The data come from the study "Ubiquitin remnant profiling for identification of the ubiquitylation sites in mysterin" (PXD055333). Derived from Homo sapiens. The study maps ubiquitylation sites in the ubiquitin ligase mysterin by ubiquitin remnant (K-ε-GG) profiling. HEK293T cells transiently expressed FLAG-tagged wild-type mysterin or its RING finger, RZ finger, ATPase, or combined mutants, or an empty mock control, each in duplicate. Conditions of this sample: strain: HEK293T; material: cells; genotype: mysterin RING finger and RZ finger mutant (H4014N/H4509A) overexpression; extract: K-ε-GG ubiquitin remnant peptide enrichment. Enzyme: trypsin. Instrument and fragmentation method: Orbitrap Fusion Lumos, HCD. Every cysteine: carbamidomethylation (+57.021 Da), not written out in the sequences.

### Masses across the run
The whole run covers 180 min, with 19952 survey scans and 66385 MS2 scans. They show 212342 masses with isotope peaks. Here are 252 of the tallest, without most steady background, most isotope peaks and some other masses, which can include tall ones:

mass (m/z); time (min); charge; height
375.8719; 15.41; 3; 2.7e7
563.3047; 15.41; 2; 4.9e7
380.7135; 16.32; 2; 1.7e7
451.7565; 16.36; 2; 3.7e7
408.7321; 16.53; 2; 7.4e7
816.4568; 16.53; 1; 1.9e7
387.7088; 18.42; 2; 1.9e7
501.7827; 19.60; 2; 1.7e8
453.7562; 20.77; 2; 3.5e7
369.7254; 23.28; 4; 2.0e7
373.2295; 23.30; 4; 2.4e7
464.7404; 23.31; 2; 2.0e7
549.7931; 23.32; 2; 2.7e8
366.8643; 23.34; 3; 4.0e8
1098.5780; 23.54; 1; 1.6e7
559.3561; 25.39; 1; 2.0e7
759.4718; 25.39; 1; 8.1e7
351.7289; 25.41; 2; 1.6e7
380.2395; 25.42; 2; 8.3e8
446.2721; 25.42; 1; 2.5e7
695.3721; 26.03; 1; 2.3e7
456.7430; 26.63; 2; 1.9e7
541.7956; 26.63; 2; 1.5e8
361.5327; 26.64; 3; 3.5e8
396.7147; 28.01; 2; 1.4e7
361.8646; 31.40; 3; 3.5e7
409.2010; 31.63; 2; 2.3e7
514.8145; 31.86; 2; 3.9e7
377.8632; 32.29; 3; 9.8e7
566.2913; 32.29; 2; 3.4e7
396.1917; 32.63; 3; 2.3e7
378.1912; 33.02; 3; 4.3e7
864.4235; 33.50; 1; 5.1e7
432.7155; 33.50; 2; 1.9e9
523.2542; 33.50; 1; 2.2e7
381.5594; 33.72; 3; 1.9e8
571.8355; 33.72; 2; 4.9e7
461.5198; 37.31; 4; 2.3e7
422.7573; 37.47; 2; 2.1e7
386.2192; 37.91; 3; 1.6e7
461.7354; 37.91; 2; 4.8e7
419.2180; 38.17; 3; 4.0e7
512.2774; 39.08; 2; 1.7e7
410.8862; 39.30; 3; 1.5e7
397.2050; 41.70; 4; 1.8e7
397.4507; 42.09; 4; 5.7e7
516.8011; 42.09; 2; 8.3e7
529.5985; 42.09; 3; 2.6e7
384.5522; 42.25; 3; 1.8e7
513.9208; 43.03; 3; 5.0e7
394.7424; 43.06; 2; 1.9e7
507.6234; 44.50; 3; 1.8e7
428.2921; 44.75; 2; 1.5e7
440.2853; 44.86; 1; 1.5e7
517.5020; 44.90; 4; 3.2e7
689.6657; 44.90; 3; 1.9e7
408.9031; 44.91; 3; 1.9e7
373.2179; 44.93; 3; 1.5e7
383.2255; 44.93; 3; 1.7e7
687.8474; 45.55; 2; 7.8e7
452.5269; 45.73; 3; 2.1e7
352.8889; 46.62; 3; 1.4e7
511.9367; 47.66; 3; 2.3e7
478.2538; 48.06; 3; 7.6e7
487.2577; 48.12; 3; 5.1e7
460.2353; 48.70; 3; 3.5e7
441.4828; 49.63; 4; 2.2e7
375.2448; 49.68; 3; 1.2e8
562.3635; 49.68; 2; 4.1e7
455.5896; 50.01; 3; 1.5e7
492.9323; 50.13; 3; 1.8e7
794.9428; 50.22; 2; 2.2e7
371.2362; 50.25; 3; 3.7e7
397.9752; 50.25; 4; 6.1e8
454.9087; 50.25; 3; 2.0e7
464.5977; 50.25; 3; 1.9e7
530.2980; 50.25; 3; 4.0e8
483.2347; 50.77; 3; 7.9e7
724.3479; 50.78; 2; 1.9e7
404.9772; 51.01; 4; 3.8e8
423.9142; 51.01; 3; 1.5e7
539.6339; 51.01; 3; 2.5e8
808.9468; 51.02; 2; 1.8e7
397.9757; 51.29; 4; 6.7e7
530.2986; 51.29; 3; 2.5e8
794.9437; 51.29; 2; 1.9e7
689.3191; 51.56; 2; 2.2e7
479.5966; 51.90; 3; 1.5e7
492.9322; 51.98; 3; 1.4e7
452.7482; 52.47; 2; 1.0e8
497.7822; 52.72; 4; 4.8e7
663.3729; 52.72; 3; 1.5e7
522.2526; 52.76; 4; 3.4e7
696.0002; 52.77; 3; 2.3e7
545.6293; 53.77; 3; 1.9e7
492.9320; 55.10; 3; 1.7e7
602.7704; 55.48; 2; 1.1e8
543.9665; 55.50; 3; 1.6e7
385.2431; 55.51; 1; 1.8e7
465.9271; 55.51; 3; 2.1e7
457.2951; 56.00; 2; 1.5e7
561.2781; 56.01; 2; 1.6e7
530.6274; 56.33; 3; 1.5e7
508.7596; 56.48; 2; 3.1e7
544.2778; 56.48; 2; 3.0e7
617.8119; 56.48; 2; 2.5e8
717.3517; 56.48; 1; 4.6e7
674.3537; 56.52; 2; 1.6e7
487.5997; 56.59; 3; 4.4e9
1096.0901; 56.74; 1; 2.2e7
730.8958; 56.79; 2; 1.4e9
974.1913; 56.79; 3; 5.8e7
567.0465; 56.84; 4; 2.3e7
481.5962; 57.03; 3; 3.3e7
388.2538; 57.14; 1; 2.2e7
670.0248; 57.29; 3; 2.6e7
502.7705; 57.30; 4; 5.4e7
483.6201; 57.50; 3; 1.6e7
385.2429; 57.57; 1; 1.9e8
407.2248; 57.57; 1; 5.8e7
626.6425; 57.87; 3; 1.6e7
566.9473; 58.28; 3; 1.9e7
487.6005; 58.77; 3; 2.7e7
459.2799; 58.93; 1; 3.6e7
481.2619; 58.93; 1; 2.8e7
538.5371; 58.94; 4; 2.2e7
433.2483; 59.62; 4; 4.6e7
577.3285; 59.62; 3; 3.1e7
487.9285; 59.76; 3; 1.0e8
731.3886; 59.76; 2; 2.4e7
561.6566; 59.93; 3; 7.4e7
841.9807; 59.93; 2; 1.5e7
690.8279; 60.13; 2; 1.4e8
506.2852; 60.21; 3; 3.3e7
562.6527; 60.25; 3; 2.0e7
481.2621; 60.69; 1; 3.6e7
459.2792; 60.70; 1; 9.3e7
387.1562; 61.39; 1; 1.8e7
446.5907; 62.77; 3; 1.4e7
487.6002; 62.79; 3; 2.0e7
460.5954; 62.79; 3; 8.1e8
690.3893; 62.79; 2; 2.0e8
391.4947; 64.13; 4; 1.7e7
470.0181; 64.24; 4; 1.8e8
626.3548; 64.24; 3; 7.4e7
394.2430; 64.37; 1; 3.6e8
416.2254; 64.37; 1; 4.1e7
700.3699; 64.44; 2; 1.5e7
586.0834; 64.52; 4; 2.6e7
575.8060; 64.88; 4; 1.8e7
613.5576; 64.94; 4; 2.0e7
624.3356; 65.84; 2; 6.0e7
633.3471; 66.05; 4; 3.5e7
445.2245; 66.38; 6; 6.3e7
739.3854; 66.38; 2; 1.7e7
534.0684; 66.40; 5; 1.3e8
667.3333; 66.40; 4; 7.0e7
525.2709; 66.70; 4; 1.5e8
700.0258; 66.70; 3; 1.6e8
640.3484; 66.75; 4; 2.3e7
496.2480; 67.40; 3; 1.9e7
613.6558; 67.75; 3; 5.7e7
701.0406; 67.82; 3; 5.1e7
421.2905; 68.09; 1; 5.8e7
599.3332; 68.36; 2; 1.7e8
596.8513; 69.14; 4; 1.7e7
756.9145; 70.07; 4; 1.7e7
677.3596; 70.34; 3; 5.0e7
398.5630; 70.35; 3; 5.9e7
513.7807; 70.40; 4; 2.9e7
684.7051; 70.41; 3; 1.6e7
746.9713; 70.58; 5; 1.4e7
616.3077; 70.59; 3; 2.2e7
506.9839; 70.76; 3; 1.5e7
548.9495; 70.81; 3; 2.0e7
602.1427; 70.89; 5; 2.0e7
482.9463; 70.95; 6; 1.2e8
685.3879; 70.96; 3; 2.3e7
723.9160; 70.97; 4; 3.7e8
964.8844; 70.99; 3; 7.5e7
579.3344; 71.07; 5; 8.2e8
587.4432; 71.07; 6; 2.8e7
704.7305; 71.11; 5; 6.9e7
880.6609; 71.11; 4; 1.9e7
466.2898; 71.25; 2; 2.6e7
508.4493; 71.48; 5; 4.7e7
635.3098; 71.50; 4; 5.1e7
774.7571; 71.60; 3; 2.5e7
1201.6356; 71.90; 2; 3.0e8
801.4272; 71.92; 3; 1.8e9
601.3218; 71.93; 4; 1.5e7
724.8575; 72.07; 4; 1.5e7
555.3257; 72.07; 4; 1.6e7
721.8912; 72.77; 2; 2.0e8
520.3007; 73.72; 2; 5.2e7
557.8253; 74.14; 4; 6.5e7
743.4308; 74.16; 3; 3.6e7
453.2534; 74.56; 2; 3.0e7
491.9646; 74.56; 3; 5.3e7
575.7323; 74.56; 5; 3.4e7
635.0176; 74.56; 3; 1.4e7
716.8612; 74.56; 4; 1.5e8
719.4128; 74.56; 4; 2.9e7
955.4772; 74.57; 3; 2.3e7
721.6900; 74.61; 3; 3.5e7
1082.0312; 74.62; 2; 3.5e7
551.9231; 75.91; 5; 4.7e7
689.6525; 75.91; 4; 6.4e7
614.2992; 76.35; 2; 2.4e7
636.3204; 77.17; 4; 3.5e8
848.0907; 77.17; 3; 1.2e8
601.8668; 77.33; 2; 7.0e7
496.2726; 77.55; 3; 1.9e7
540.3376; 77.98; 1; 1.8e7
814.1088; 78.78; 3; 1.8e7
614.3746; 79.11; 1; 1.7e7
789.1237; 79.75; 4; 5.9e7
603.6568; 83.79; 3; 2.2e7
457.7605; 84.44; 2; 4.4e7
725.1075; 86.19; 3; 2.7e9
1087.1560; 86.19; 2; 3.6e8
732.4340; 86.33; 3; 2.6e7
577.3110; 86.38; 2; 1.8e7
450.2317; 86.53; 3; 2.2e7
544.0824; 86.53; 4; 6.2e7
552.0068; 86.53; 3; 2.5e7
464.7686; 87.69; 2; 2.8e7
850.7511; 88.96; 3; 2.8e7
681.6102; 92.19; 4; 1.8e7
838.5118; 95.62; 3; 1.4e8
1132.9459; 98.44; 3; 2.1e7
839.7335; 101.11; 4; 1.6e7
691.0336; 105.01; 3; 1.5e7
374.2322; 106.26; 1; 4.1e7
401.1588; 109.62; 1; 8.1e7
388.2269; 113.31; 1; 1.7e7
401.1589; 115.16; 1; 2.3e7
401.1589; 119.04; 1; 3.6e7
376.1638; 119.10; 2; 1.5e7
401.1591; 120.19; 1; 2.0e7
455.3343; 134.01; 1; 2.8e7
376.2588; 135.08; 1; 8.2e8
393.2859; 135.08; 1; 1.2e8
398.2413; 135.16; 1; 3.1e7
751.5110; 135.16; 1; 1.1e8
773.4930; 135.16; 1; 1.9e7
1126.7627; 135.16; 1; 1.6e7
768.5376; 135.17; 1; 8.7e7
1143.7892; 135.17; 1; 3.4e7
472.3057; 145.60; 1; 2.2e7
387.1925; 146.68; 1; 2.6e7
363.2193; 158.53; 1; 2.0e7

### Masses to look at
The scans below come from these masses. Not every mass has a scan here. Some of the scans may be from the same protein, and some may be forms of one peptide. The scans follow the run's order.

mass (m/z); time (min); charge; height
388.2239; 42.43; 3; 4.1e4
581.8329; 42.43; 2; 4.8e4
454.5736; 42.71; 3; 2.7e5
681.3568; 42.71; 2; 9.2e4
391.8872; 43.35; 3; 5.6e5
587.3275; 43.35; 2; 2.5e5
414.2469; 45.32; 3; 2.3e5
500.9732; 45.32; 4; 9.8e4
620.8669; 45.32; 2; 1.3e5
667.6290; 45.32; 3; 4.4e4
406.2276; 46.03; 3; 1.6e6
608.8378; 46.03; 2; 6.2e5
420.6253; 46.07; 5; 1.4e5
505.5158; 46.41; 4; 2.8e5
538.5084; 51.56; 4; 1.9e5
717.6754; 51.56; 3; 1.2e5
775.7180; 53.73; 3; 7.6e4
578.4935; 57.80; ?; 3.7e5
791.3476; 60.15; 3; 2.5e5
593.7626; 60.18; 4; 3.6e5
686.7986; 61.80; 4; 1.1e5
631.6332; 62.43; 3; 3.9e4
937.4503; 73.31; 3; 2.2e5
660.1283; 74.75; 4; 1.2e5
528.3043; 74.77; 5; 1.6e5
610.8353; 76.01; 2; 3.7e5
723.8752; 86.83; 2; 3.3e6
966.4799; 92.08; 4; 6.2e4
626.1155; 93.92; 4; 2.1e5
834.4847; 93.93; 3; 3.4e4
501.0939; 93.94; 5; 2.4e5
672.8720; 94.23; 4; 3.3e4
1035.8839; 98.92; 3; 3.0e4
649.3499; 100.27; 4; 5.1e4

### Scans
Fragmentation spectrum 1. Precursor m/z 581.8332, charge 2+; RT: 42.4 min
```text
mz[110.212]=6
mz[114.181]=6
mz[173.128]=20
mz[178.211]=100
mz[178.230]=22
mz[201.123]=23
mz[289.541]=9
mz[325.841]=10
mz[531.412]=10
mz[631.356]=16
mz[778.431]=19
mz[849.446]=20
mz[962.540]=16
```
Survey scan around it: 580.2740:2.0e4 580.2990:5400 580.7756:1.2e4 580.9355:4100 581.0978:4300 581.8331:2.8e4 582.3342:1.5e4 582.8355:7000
Sequence: TVIAFRAQEK, probability 0.90
Source protein: ATP-binding cassette sub-family B member 5 (ABCB5, Q2M3G0)
Annotation:
631.356 → y5
778.431 → y6 +F
849.446 → y7 +A
962.540 → y8 +I
201.123 → b2 +TV
173.128 → a2

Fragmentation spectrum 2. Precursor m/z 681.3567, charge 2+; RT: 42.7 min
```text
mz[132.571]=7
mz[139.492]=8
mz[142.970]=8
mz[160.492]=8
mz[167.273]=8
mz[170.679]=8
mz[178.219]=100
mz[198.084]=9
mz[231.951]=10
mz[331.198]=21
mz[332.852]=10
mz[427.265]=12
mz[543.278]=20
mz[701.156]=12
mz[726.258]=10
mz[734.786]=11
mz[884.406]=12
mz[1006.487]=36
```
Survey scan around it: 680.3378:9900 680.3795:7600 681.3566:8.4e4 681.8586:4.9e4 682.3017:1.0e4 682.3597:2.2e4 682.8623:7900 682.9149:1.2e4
Sequence: K(gg)LASAAYPDPSK, probability 0.90
Source protein: Tyrosine--tRNA ligase, cytoplasmic (YARS1, P54577)
Annotation:
331.198 → y3 +PSK
543.278 → y5 +PD
1006.487 → y10
427.265 → b3 +K(gg)LA

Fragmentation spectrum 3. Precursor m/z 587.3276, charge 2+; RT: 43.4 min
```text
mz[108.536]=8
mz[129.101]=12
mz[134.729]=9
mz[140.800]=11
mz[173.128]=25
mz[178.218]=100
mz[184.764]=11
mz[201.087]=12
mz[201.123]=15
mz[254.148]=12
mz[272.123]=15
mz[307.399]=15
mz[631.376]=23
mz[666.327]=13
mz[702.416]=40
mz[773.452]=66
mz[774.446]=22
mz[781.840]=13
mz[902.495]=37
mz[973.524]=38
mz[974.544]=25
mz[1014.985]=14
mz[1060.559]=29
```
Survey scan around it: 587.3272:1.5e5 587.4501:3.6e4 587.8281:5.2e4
Sequence: LSAEAAEK(gg)LK, probability 0.90 or LSAEAAEKLK(gg), probability 0.10
The doubt is over which residue is modified.
Source protein: DNA replication licensing factor MCM5 (MCM5, P33992)
Annotation for the leading candidate:
631.376 → y4
702.416 → y5 +A
773.452 → y6 +A
902.495 → y7 +E
973.524 → y8 +A
1060.559 → y9 +S
201.123 → b2 +LS
129.101 → y1-H2O
254.148 → b3-H2O
173.128 → a2
201.087 → int. AE
272.123 → int. AEA

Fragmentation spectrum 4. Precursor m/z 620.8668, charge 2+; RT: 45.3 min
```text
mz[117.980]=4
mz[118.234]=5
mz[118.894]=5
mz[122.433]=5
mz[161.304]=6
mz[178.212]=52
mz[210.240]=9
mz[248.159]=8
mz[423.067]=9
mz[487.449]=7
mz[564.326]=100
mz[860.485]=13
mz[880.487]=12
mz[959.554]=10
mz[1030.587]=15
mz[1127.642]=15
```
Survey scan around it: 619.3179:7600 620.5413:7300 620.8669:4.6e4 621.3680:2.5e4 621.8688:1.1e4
Sequence: IPAVK(gg)EQITK, probability 0.98
Source protein: Heat shock 70 kDa protein 4L (HSPA4L, O95757)
Annotation:
248.159 → y2 +TK
860.485 → y6
959.554 → y7 +V
1030.587 → y8 +A
1127.642 → y9 +P
564.326 → y9²⁺
880.487 → b7

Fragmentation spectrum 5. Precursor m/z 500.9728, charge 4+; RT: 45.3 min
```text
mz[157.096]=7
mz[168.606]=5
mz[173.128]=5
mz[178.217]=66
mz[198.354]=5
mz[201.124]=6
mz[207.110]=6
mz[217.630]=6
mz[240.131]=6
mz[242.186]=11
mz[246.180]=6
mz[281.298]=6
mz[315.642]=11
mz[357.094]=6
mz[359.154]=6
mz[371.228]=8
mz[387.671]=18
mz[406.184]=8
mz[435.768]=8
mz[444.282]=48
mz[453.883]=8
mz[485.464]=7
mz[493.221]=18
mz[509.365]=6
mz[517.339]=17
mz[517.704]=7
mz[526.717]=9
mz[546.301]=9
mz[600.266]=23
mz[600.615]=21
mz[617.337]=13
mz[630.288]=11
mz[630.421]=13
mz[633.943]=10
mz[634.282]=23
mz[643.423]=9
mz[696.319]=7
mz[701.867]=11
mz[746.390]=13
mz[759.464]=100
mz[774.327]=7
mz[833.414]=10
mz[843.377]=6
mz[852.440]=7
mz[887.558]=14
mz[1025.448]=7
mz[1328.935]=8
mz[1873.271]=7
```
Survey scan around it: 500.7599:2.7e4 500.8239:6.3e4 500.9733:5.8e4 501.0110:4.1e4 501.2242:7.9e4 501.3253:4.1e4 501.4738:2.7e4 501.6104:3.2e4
Sequence: TTMRPQSFYDGSHSCAR, probability 0.99
Source protein: S-methyl-5'-thioadenosine phosphorylase (MTAP, Q13126)
Annotation:
406.184 → y3 +CAR
493.221 → y4 +S
630.288 → y5 +H
315.642 → y5²⁺
359.154 → y6²⁺ +S
774.327 → y7 +G
387.671 → y7²⁺
526.717 → y9²⁺ +YD
600.266 → y15³⁺
633.943 → y16³⁺ +T
517.704 → y9-H2O²⁺
634.282 → b11-NH3²⁺

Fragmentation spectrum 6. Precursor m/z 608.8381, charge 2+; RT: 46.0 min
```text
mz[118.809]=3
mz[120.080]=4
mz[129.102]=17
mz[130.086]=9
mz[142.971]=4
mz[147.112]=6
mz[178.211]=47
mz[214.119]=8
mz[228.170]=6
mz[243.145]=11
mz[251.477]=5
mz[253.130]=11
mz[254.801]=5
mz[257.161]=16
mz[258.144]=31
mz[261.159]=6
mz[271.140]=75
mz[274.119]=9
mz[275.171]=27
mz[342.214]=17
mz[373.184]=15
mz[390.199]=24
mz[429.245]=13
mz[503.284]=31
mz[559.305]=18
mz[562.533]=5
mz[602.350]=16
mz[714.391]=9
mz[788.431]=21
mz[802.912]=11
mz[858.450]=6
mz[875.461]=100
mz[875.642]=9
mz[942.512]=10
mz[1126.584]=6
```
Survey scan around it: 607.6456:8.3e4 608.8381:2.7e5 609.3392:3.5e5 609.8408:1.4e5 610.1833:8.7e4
Sequence: VK(gg)SWVIDQK, probability 0.99
Source protein: Obg-like ATPase 1 (OLA1, Q9NTK5)
Annotation:
147.112 → y1 +K
275.171 → y2 +Q
390.199 → y3 +D
503.284 → y4 +I
602.350 → y5 +V
788.431 → y6 +W
875.461 → y7 +S
559.305 → y8²⁺ +K(gg)
342.214 → b2 +VK(gg)
429.245 → b3 +S
714.391 → b5 +WV
942.512 → b7 +ID
129.102 → y1-H2O
130.086 → y1-NH3
257.161 → y2-H2O
258.144 → y2-NH3
274.119 → int. SW

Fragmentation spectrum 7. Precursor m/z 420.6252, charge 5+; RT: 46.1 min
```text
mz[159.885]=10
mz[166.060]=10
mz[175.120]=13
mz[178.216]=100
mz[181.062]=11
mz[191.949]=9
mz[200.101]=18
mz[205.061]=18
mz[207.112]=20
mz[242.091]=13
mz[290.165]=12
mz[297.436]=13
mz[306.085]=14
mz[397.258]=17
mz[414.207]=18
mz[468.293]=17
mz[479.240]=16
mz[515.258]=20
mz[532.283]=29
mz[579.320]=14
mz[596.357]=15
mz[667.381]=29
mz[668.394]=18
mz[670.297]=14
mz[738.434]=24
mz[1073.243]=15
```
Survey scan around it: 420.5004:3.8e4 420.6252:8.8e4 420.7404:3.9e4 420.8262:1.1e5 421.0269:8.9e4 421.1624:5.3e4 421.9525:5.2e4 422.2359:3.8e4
Sequence: RQETK(gg)EAQLYAAQAHLK, probability 0.99
Source protein: Nuclear autoantigenic sperm protein (NASP, P49321)
Annotation:
397.258 → y3 +HLK
468.293 → y4 +A
596.357 → y5 +Q
667.381 → y6 +A
738.434 → y7 +A
414.207 → b3 +RQE
515.258 → b4 +T
479.240 → b7²⁺ +K(gg)EA
579.320 → y5-NH3
290.165 → y5-NH3²⁺

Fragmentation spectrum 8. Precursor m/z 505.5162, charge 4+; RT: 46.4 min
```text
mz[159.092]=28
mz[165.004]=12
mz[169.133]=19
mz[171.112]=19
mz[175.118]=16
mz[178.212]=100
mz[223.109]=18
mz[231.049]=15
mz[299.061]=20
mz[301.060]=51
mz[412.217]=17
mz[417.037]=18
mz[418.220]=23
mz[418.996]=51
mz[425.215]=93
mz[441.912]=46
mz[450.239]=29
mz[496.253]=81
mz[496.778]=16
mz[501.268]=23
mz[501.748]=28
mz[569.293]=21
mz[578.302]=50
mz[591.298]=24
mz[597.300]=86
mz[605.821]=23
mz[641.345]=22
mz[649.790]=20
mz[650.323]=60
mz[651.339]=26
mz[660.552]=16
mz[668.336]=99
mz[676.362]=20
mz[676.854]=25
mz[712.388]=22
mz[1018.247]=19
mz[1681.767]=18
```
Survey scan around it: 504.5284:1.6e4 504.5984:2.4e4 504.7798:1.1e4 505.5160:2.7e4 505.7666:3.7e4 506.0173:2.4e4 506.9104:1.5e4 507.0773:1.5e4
Sequence: GIGK(gg)DHAKFSPVATASYR, probability 0.45 or GIGKDHAK(gg)FSPVATASYR, probability 0.40
The doubt is over which residue is modified.
Source protein: DNA-directed RNA polymerases I and III subunit RPAC1 (POLR1C, O15160)
Annotation for the leading candidate:
175.118 → y1 +R
425.215 → y3 +SY
496.253 → y4 +A
597.300 → y5 +T
668.336 → y6 +A
171.112 → b2 +GI
578.302 → b10²⁺
418.220 → b11³⁺ +P
676.362 → b12²⁺ +V
650.323 → y6-H2O
569.293 → b10-H2O²⁺

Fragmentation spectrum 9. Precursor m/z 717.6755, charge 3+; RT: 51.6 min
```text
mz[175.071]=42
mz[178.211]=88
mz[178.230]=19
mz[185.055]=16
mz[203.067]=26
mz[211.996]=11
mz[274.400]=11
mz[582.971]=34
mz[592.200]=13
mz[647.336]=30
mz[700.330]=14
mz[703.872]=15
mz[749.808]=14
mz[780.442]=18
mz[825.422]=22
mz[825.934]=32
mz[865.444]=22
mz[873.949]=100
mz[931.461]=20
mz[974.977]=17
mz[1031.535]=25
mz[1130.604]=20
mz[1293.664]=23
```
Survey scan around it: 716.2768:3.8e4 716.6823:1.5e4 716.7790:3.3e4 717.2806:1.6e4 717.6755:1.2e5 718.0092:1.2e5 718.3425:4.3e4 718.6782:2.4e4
Sequence: DSSDPNELYVNHK(gg)VYTR, probability 0.99
Source protein: DNA-directed RNA polymerases I and III subunit RPAC1 (POLR1C, O15160)
Annotation:
1031.535 → y7
1130.604 → y8 +V
1293.664 → y9 +Y
647.336 → y9²⁺
703.872 → y10²⁺ +L
825.422 → y12²⁺ +NE
873.949 → y13²⁺ +P
931.461 → y14²⁺ +D
974.977 → y15²⁺ +S
203.067 → b2 +DS
185.055 → b2-H2O
175.071 → a2

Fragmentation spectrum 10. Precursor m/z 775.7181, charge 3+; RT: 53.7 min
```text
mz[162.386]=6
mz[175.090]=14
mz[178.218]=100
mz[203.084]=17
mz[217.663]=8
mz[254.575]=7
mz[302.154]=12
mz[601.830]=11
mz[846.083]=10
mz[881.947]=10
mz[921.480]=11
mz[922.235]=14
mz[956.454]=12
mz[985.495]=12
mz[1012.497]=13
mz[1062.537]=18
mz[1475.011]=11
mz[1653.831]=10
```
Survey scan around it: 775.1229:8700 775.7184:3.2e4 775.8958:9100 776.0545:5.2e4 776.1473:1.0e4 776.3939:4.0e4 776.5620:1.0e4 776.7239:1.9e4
Sequence: MAVLNEQVKEAEGSSAEYK(gg)K, probability 0.35 or MAVLNEQVK(gg)EAEGSSAEYKK, probability 0.20
The doubt is over which residue is modified.
Source protein: Nuclear autoantigenic sperm protein (NASP, P49321), if the peptide is right
Annotation for the leading candidate:
1012.497 → y17²⁺
203.084 → b2 +MA
302.154 → b3 +V
175.090 → a2

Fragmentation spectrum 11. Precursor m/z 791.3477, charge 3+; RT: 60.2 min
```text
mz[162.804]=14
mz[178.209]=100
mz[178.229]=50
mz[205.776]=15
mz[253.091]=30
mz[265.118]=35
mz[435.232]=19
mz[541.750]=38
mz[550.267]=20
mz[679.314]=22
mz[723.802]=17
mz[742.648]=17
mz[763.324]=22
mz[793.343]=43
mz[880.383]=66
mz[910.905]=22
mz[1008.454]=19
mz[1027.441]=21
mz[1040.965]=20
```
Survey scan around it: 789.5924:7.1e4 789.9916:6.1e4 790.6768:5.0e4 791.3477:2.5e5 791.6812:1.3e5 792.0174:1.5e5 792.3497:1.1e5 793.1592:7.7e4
Sequence: EYK(gg)EAIHDMNFSNEDM(ox)IR, probability 0.90
Source protein: Transcription elongation factor A protein-like 4 (TCEAL4, Q96EI5)
Annotation:
435.232 → y3 +M(ox)IR
550.267 → y4 +D
679.314 → y5 +E
793.343 → y6 +N
880.383 → y7 +S
1027.441 → y8 +F
541.750 → b8-H2O²⁺
265.118 → a2
253.091 → int. HD

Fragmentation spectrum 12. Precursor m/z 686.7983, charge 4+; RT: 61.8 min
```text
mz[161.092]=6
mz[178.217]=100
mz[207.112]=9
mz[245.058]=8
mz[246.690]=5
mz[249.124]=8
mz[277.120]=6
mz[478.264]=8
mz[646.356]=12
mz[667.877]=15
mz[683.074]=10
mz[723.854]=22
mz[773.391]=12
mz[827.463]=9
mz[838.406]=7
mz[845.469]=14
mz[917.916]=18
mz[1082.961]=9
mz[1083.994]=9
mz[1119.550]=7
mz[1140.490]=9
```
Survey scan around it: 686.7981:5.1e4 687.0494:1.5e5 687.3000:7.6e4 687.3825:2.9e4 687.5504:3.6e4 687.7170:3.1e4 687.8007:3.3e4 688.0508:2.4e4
Sequence: TSFEDGSGECEVFCK(gg)NHPAPFSK, probability 0.90
Source protein: Heat shock 70 kDa protein 4L (HSPA4L, O95757)
Annotation:
478.264 → y4
646.356 → y6 +PA
723.854 → y11²⁺
773.391 → y12²⁺ +V
917.916 → y14²⁺ +CE
1082.961 → y18²⁺
1140.490 → y19²⁺ +D
161.092 → a2

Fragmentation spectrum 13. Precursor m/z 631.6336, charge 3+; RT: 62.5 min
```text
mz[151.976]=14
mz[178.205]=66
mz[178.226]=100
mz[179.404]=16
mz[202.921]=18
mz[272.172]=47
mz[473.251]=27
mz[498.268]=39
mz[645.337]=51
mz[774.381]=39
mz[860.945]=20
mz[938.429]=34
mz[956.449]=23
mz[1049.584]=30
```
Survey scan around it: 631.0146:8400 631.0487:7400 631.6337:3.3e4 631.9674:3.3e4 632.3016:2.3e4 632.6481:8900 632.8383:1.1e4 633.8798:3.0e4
Sequence: VK(gg)MPEQEYEFPEPR, probability 0.90
Source protein: Anthrax toxin receptor 1 (ANTXR1, Q9H6X2)
Annotation:
272.172 → y2 +PR
498.268 → y4 +PE
645.337 → y5 +F
774.381 → y6 +E
473.251 → b3 +VK(gg)M
956.449 → b7

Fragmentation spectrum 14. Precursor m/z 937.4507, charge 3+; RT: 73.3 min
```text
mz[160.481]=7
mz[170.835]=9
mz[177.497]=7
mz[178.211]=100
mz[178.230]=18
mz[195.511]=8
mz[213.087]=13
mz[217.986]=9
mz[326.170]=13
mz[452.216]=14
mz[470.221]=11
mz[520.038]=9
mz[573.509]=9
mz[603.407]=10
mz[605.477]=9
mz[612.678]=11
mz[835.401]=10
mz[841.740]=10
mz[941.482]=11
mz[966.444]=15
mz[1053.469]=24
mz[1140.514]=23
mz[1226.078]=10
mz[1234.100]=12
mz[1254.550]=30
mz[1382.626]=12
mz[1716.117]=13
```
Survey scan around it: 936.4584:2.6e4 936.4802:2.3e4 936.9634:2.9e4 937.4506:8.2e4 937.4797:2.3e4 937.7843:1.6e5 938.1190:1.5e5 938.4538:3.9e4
Sequence: ETLSGLAK(gg)NATDLQNSSMSEEELTK, probability 0.90
Source protein: Peroxisomal biogenesis factor 19 (PEX19, P40855)
Annotation:
835.401 → y7
966.444 → y8 +M
1053.469 → y9 +S
1140.514 → y10 +S
1254.550 → y11 +N
1382.626 → y12 +Q
1234.100 → y22²⁺
213.087 → b2-H2O
326.170 → b3-H2O
470.221 → b5-H2O

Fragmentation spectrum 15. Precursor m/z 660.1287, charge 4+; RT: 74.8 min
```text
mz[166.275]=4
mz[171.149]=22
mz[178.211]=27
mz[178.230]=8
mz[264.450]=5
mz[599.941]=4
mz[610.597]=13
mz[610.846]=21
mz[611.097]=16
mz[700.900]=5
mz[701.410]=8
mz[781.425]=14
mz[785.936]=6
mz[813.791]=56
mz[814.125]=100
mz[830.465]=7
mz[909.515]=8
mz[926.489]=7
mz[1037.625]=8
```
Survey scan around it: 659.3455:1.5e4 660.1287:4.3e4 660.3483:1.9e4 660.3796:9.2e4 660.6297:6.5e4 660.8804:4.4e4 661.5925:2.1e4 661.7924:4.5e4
Sequence: VVPGNRVTIMGIYSIKKFGLTTSR, probability 0.90
Source protein: DNA replication licensing factor MCM5 (MCM5, P33992)
Annotation:
781.425 → y7
909.515 → y8 +K
1037.625 → y9 +K
785.936 → y14²⁺
813.791 → y22³⁺
610.597 → y22⁴⁺
700.900 → b13²⁺
610.846 → b12-NH3²⁺
171.149 → a2
814.125 → y22³⁺ 13C

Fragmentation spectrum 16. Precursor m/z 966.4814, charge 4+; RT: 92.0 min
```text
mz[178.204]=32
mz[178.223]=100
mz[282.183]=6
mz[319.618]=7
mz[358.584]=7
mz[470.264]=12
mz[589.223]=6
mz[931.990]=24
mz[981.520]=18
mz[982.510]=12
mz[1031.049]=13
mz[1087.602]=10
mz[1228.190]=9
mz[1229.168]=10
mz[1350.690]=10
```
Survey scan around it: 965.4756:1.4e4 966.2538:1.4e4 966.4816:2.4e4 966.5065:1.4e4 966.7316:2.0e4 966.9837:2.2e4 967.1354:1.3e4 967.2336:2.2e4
Sequence: INSNYEFCDTYPAIIVVPTSVKDDDLSK(gg)VAAFR selected as M+1, probability 0.40 or INSNYEFCDTYPAIIVVPTSVK(gg)DDDLSKVAAFR selected as M+1, probability 0.20
The doubt is over which residue is modified.
Source protein: Phosphatidylinositol-3-phosphate phosphatase MTMR1 (MTMR1, Q13613), if the peptide is right
Annotation for the leading candidate:
1350.690 → y11
931.990 → y16²⁺
981.520 → y17²⁺ +V
1031.049 → y18²⁺ +V
1087.602 → y19²⁺ +I
1228.190 → y22²⁺ +PAI
282.183 → int. PAI

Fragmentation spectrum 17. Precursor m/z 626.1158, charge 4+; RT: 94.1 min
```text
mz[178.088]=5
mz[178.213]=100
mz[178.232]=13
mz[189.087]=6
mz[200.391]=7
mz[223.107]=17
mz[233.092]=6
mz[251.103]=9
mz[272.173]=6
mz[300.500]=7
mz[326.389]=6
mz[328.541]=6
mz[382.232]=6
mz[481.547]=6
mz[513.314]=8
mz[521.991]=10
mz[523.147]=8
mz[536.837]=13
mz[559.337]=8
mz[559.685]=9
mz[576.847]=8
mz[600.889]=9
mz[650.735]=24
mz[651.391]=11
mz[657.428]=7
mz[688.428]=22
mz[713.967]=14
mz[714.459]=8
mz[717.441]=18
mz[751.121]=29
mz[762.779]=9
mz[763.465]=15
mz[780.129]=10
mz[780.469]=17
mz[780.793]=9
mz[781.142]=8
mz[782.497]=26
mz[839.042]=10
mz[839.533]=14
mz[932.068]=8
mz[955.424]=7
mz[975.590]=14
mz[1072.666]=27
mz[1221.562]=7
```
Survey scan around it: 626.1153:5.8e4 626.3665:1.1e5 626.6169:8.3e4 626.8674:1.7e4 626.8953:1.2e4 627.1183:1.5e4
Sequence: YSTSLSWIHLLKPLVHLQLPR, probability 0.99
Source protein: TBC1 domain family member 23 (TBC1D23, Q9NUY8)
Annotation:
272.173 → y2 +PR
513.314 → y4 +QL
763.465 → y6 +HL
382.232 → y6²⁺
1072.666 → y9 +PLV
536.837 → y9²⁺
600.889 → y10²⁺ +K
657.428 → y11²⁺ +L
713.967 → y12²⁺ +L
782.497 → y13²⁺ +H
521.991 → y13³⁺
839.042 → y14²⁺ +I
559.685 → y14³⁺
932.068 → y15²⁺ +W
975.590 → y16²⁺ +S
650.735 → y16³⁺
688.428 → y17³⁺ +L
717.441 → y18³⁺ +S
751.121 → y19³⁺ +T
780.129 → y20³⁺ +S
251.103 → b2 +YS
233.092 → b2-H2O
223.107 → a2
189.087 → int. ST
780.469 → y20³⁺ 13C

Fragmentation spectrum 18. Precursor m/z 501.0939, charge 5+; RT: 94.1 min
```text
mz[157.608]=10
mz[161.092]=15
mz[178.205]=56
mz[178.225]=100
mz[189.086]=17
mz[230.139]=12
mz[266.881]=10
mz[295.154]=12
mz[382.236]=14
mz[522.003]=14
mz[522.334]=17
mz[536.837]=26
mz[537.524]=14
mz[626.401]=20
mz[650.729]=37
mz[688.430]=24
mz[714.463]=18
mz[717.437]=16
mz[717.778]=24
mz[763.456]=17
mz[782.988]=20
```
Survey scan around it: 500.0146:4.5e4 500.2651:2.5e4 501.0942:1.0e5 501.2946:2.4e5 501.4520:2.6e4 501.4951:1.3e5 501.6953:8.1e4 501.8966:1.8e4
The same neutral mass as scan 17, in a different charge state and at about the same time. The peaks in common include that scan's y6, y6²⁺, y9²⁺, y13³⁺, y16³⁺, y17³⁺ and y18³⁺.
Sequence: YSTSLSWIHLLKPLVHLQLPR, probability 0.90
Source protein: TBC1 domain family member 23 (TBC1D23, Q9NUY8)
Annotation:
626.401 → y5
763.456 → y6 +H
382.236 → y6²⁺
536.837 → y9²⁺ +PLV
522.003 → y13³⁺
650.729 → y16³⁺ +SWI
688.430 → y17³⁺ +L
717.437 → y18³⁺ +S
522.334 → y13³⁺ 13C
717.778 → y18³⁺ 13C

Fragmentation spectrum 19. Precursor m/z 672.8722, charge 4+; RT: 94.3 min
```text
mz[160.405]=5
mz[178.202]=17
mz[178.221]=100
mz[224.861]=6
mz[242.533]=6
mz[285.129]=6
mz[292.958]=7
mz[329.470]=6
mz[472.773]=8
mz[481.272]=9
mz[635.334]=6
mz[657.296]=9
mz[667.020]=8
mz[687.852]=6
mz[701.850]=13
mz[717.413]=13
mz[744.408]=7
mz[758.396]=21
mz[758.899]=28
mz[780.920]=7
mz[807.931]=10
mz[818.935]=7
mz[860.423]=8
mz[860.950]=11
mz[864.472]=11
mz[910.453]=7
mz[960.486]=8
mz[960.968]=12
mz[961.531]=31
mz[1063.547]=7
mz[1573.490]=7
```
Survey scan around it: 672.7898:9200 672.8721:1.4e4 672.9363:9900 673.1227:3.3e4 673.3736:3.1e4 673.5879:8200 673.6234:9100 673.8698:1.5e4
Sequence: IKEWVDKYDPGALVIPFSGALELK, probability 0.90
Source protein: Obg-like ATPase 1 (OLA1, Q9NTK5)
Annotation:
717.413 → y7
864.472 → y8 +F
961.531 → y9 +P
481.272 → y9²⁺
701.850 → b12²⁺
758.396 → b13²⁺ +L
807.931 → b14²⁺ +V
758.899 → b13²⁺ 13C

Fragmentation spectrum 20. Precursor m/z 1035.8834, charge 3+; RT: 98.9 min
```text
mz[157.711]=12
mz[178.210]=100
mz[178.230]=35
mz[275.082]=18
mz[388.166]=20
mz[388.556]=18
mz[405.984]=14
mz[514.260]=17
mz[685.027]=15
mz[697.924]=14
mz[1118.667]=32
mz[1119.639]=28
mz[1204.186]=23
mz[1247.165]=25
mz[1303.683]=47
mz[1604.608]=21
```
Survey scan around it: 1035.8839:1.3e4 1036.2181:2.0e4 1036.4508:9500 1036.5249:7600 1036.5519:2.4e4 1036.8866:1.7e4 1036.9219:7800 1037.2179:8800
Sequence: CNLLLSSVSIALGNTGCQVPLFVQIHHK, probability 0.60
Source protein: Rab3 GTPase-activating protein catalytic subunit (RAB3GAP1, Q15042), if the peptide is right
Annotation:
1118.667 → y9
275.082 → b2 +CN
388.166 → b3 +L

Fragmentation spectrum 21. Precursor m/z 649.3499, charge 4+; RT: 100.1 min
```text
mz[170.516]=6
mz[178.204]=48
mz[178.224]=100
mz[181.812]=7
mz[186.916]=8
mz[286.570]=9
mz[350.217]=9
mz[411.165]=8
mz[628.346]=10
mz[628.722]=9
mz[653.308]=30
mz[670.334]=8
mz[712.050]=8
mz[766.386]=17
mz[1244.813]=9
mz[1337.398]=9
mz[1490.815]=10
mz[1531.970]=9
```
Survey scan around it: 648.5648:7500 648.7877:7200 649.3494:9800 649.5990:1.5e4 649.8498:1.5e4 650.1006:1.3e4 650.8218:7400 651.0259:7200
Sequence: HLVMGDIPAAVNAFQEAASLLGK(gg)K, probability 0.45 or HLVMGDIPAAVNAFQEAASLLGKK(gg), probability 0.15
The doubt is over which residue is modified.
Source protein: Nuclear autoantigenic sperm protein (NASP, P49321), if the peptide is right
Annotation for the leading candidate:
1490.815 → y13
350.217 → b3 +HLV
653.308 → b6 +MGD
766.386 → b7 +I

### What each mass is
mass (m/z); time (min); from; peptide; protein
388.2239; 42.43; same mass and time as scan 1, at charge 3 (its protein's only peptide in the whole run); TVIAFRAQEK; ABCB5 (rests on one peptide)
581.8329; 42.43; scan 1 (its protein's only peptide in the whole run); TVIAFRAQEK; ABCB5 (rests on one peptide)
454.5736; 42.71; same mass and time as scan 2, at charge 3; K(gg)LASAAYPDPSK; YARS1
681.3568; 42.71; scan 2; K(gg)LASAAYPDPSK; YARS1
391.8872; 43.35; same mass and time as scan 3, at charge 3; LSAEAAEK(gg)LK (site uncertain); MCM5
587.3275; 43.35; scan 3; LSAEAAEK(gg)LK (site uncertain); MCM5
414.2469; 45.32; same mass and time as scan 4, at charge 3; IPAVK(gg)EQITK; HSPA4L
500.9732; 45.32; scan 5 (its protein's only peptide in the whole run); TTMRPQSFYDGSHSCAR; MTAP (rests on one peptide)
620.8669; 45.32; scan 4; IPAVK(gg)EQITK; HSPA4L
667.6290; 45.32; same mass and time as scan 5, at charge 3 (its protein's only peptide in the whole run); TTMRPQSFYDGSHSCAR; MTAP (rests on one peptide)
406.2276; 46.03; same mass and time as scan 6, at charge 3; VK(gg)SWVIDQK; OLA1
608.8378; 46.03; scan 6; VK(gg)SWVIDQK; OLA1
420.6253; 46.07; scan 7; RQETK(gg)EAQLYAAQAHLK; NASP
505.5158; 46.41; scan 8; GIGK(gg)DHAKFSPVATASYR (site uncertain); POLR1C
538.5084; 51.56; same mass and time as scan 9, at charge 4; DSSDPNELYVNHK(gg)VYTR; POLR1C
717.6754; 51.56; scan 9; DSSDPNELYVNHK(gg)VYTR; POLR1C
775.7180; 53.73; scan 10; MAVLNEQVKEAEGSSAEYK(gg)K (only a guess); NASP, if the peptide is right
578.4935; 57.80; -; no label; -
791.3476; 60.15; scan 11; EYK(gg)EAIHDMNFSNEDM(ox)IR; TCEAL4
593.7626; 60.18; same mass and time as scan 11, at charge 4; EYK(gg)EAIHDMNFSNEDM(ox)IR; TCEAL4
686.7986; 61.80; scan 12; TSFEDGSGECEVFCK(gg)NHPAPFSK; HSPA4L
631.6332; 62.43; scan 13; VK(gg)MPEQEYEFPEPR; ANTXR1
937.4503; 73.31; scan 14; ETLSGLAK(gg)NATDLQNSSMSEEELTK; PEX19
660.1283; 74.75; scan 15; VVPGNRVTIMGIYSIKKFGLTTSR; MCM5
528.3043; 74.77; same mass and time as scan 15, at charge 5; VVPGNRVTIMGIYSIKKFGLTTSR; MCM5
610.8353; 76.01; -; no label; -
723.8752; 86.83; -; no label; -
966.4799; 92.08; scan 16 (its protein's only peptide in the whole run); INSNYEFCDTYPAIIVVPTSVKDDDLSK(gg)VAAFR selected as M+1 (only a guess); MTMR1, if the peptide is right (rests on one peptide)
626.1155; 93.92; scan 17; YSTSLSWIHLLKPLVHLQLPR; TBC1D23
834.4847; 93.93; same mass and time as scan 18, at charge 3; YSTSLSWIHLLKPLVHLQLPR; TBC1D23
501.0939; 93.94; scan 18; YSTSLSWIHLLKPLVHLQLPR; TBC1D23
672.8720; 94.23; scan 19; IKEWVDKYDPGALVIPFSGALELK; OLA1
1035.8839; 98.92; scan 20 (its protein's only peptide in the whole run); CNLLLSSVSIALGNTGCQVPLFVQIHHK (uncertain); RAB3GAP1, if the peptide is right (rests on one peptide)
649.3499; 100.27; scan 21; HLVMGDIPAAVNAFQEAASLLGK(gg)K (only a guess); NASP, if the peptide is right

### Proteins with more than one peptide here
- Scans 3 and 15: 2 peptides of DNA replication licensing factor MCM5 (MCM5, P33992). These scans cover residues 257-280 and 574-583 of its 734 residues.
- Scans 4 and 12: 2 peptides of Heat shock 70 kDa protein 4L (HSPA4L, O95757). These scans cover residues 347-356 and 408-430 of its 839 residues.
- Scans 6 and 19: 2 peptides of Obg-like ATPase 1 (OLA1, Q9NTK5). These scans cover residues 189-197 and 247-270 of its 396 residues.
- Scans 8 and 9: 2 peptides of DNA-directed RNA polymerases I and III subunit RPAC1 (POLR1C, O15160). These scans cover residues 155-171 and 217-234 of its 346 residues.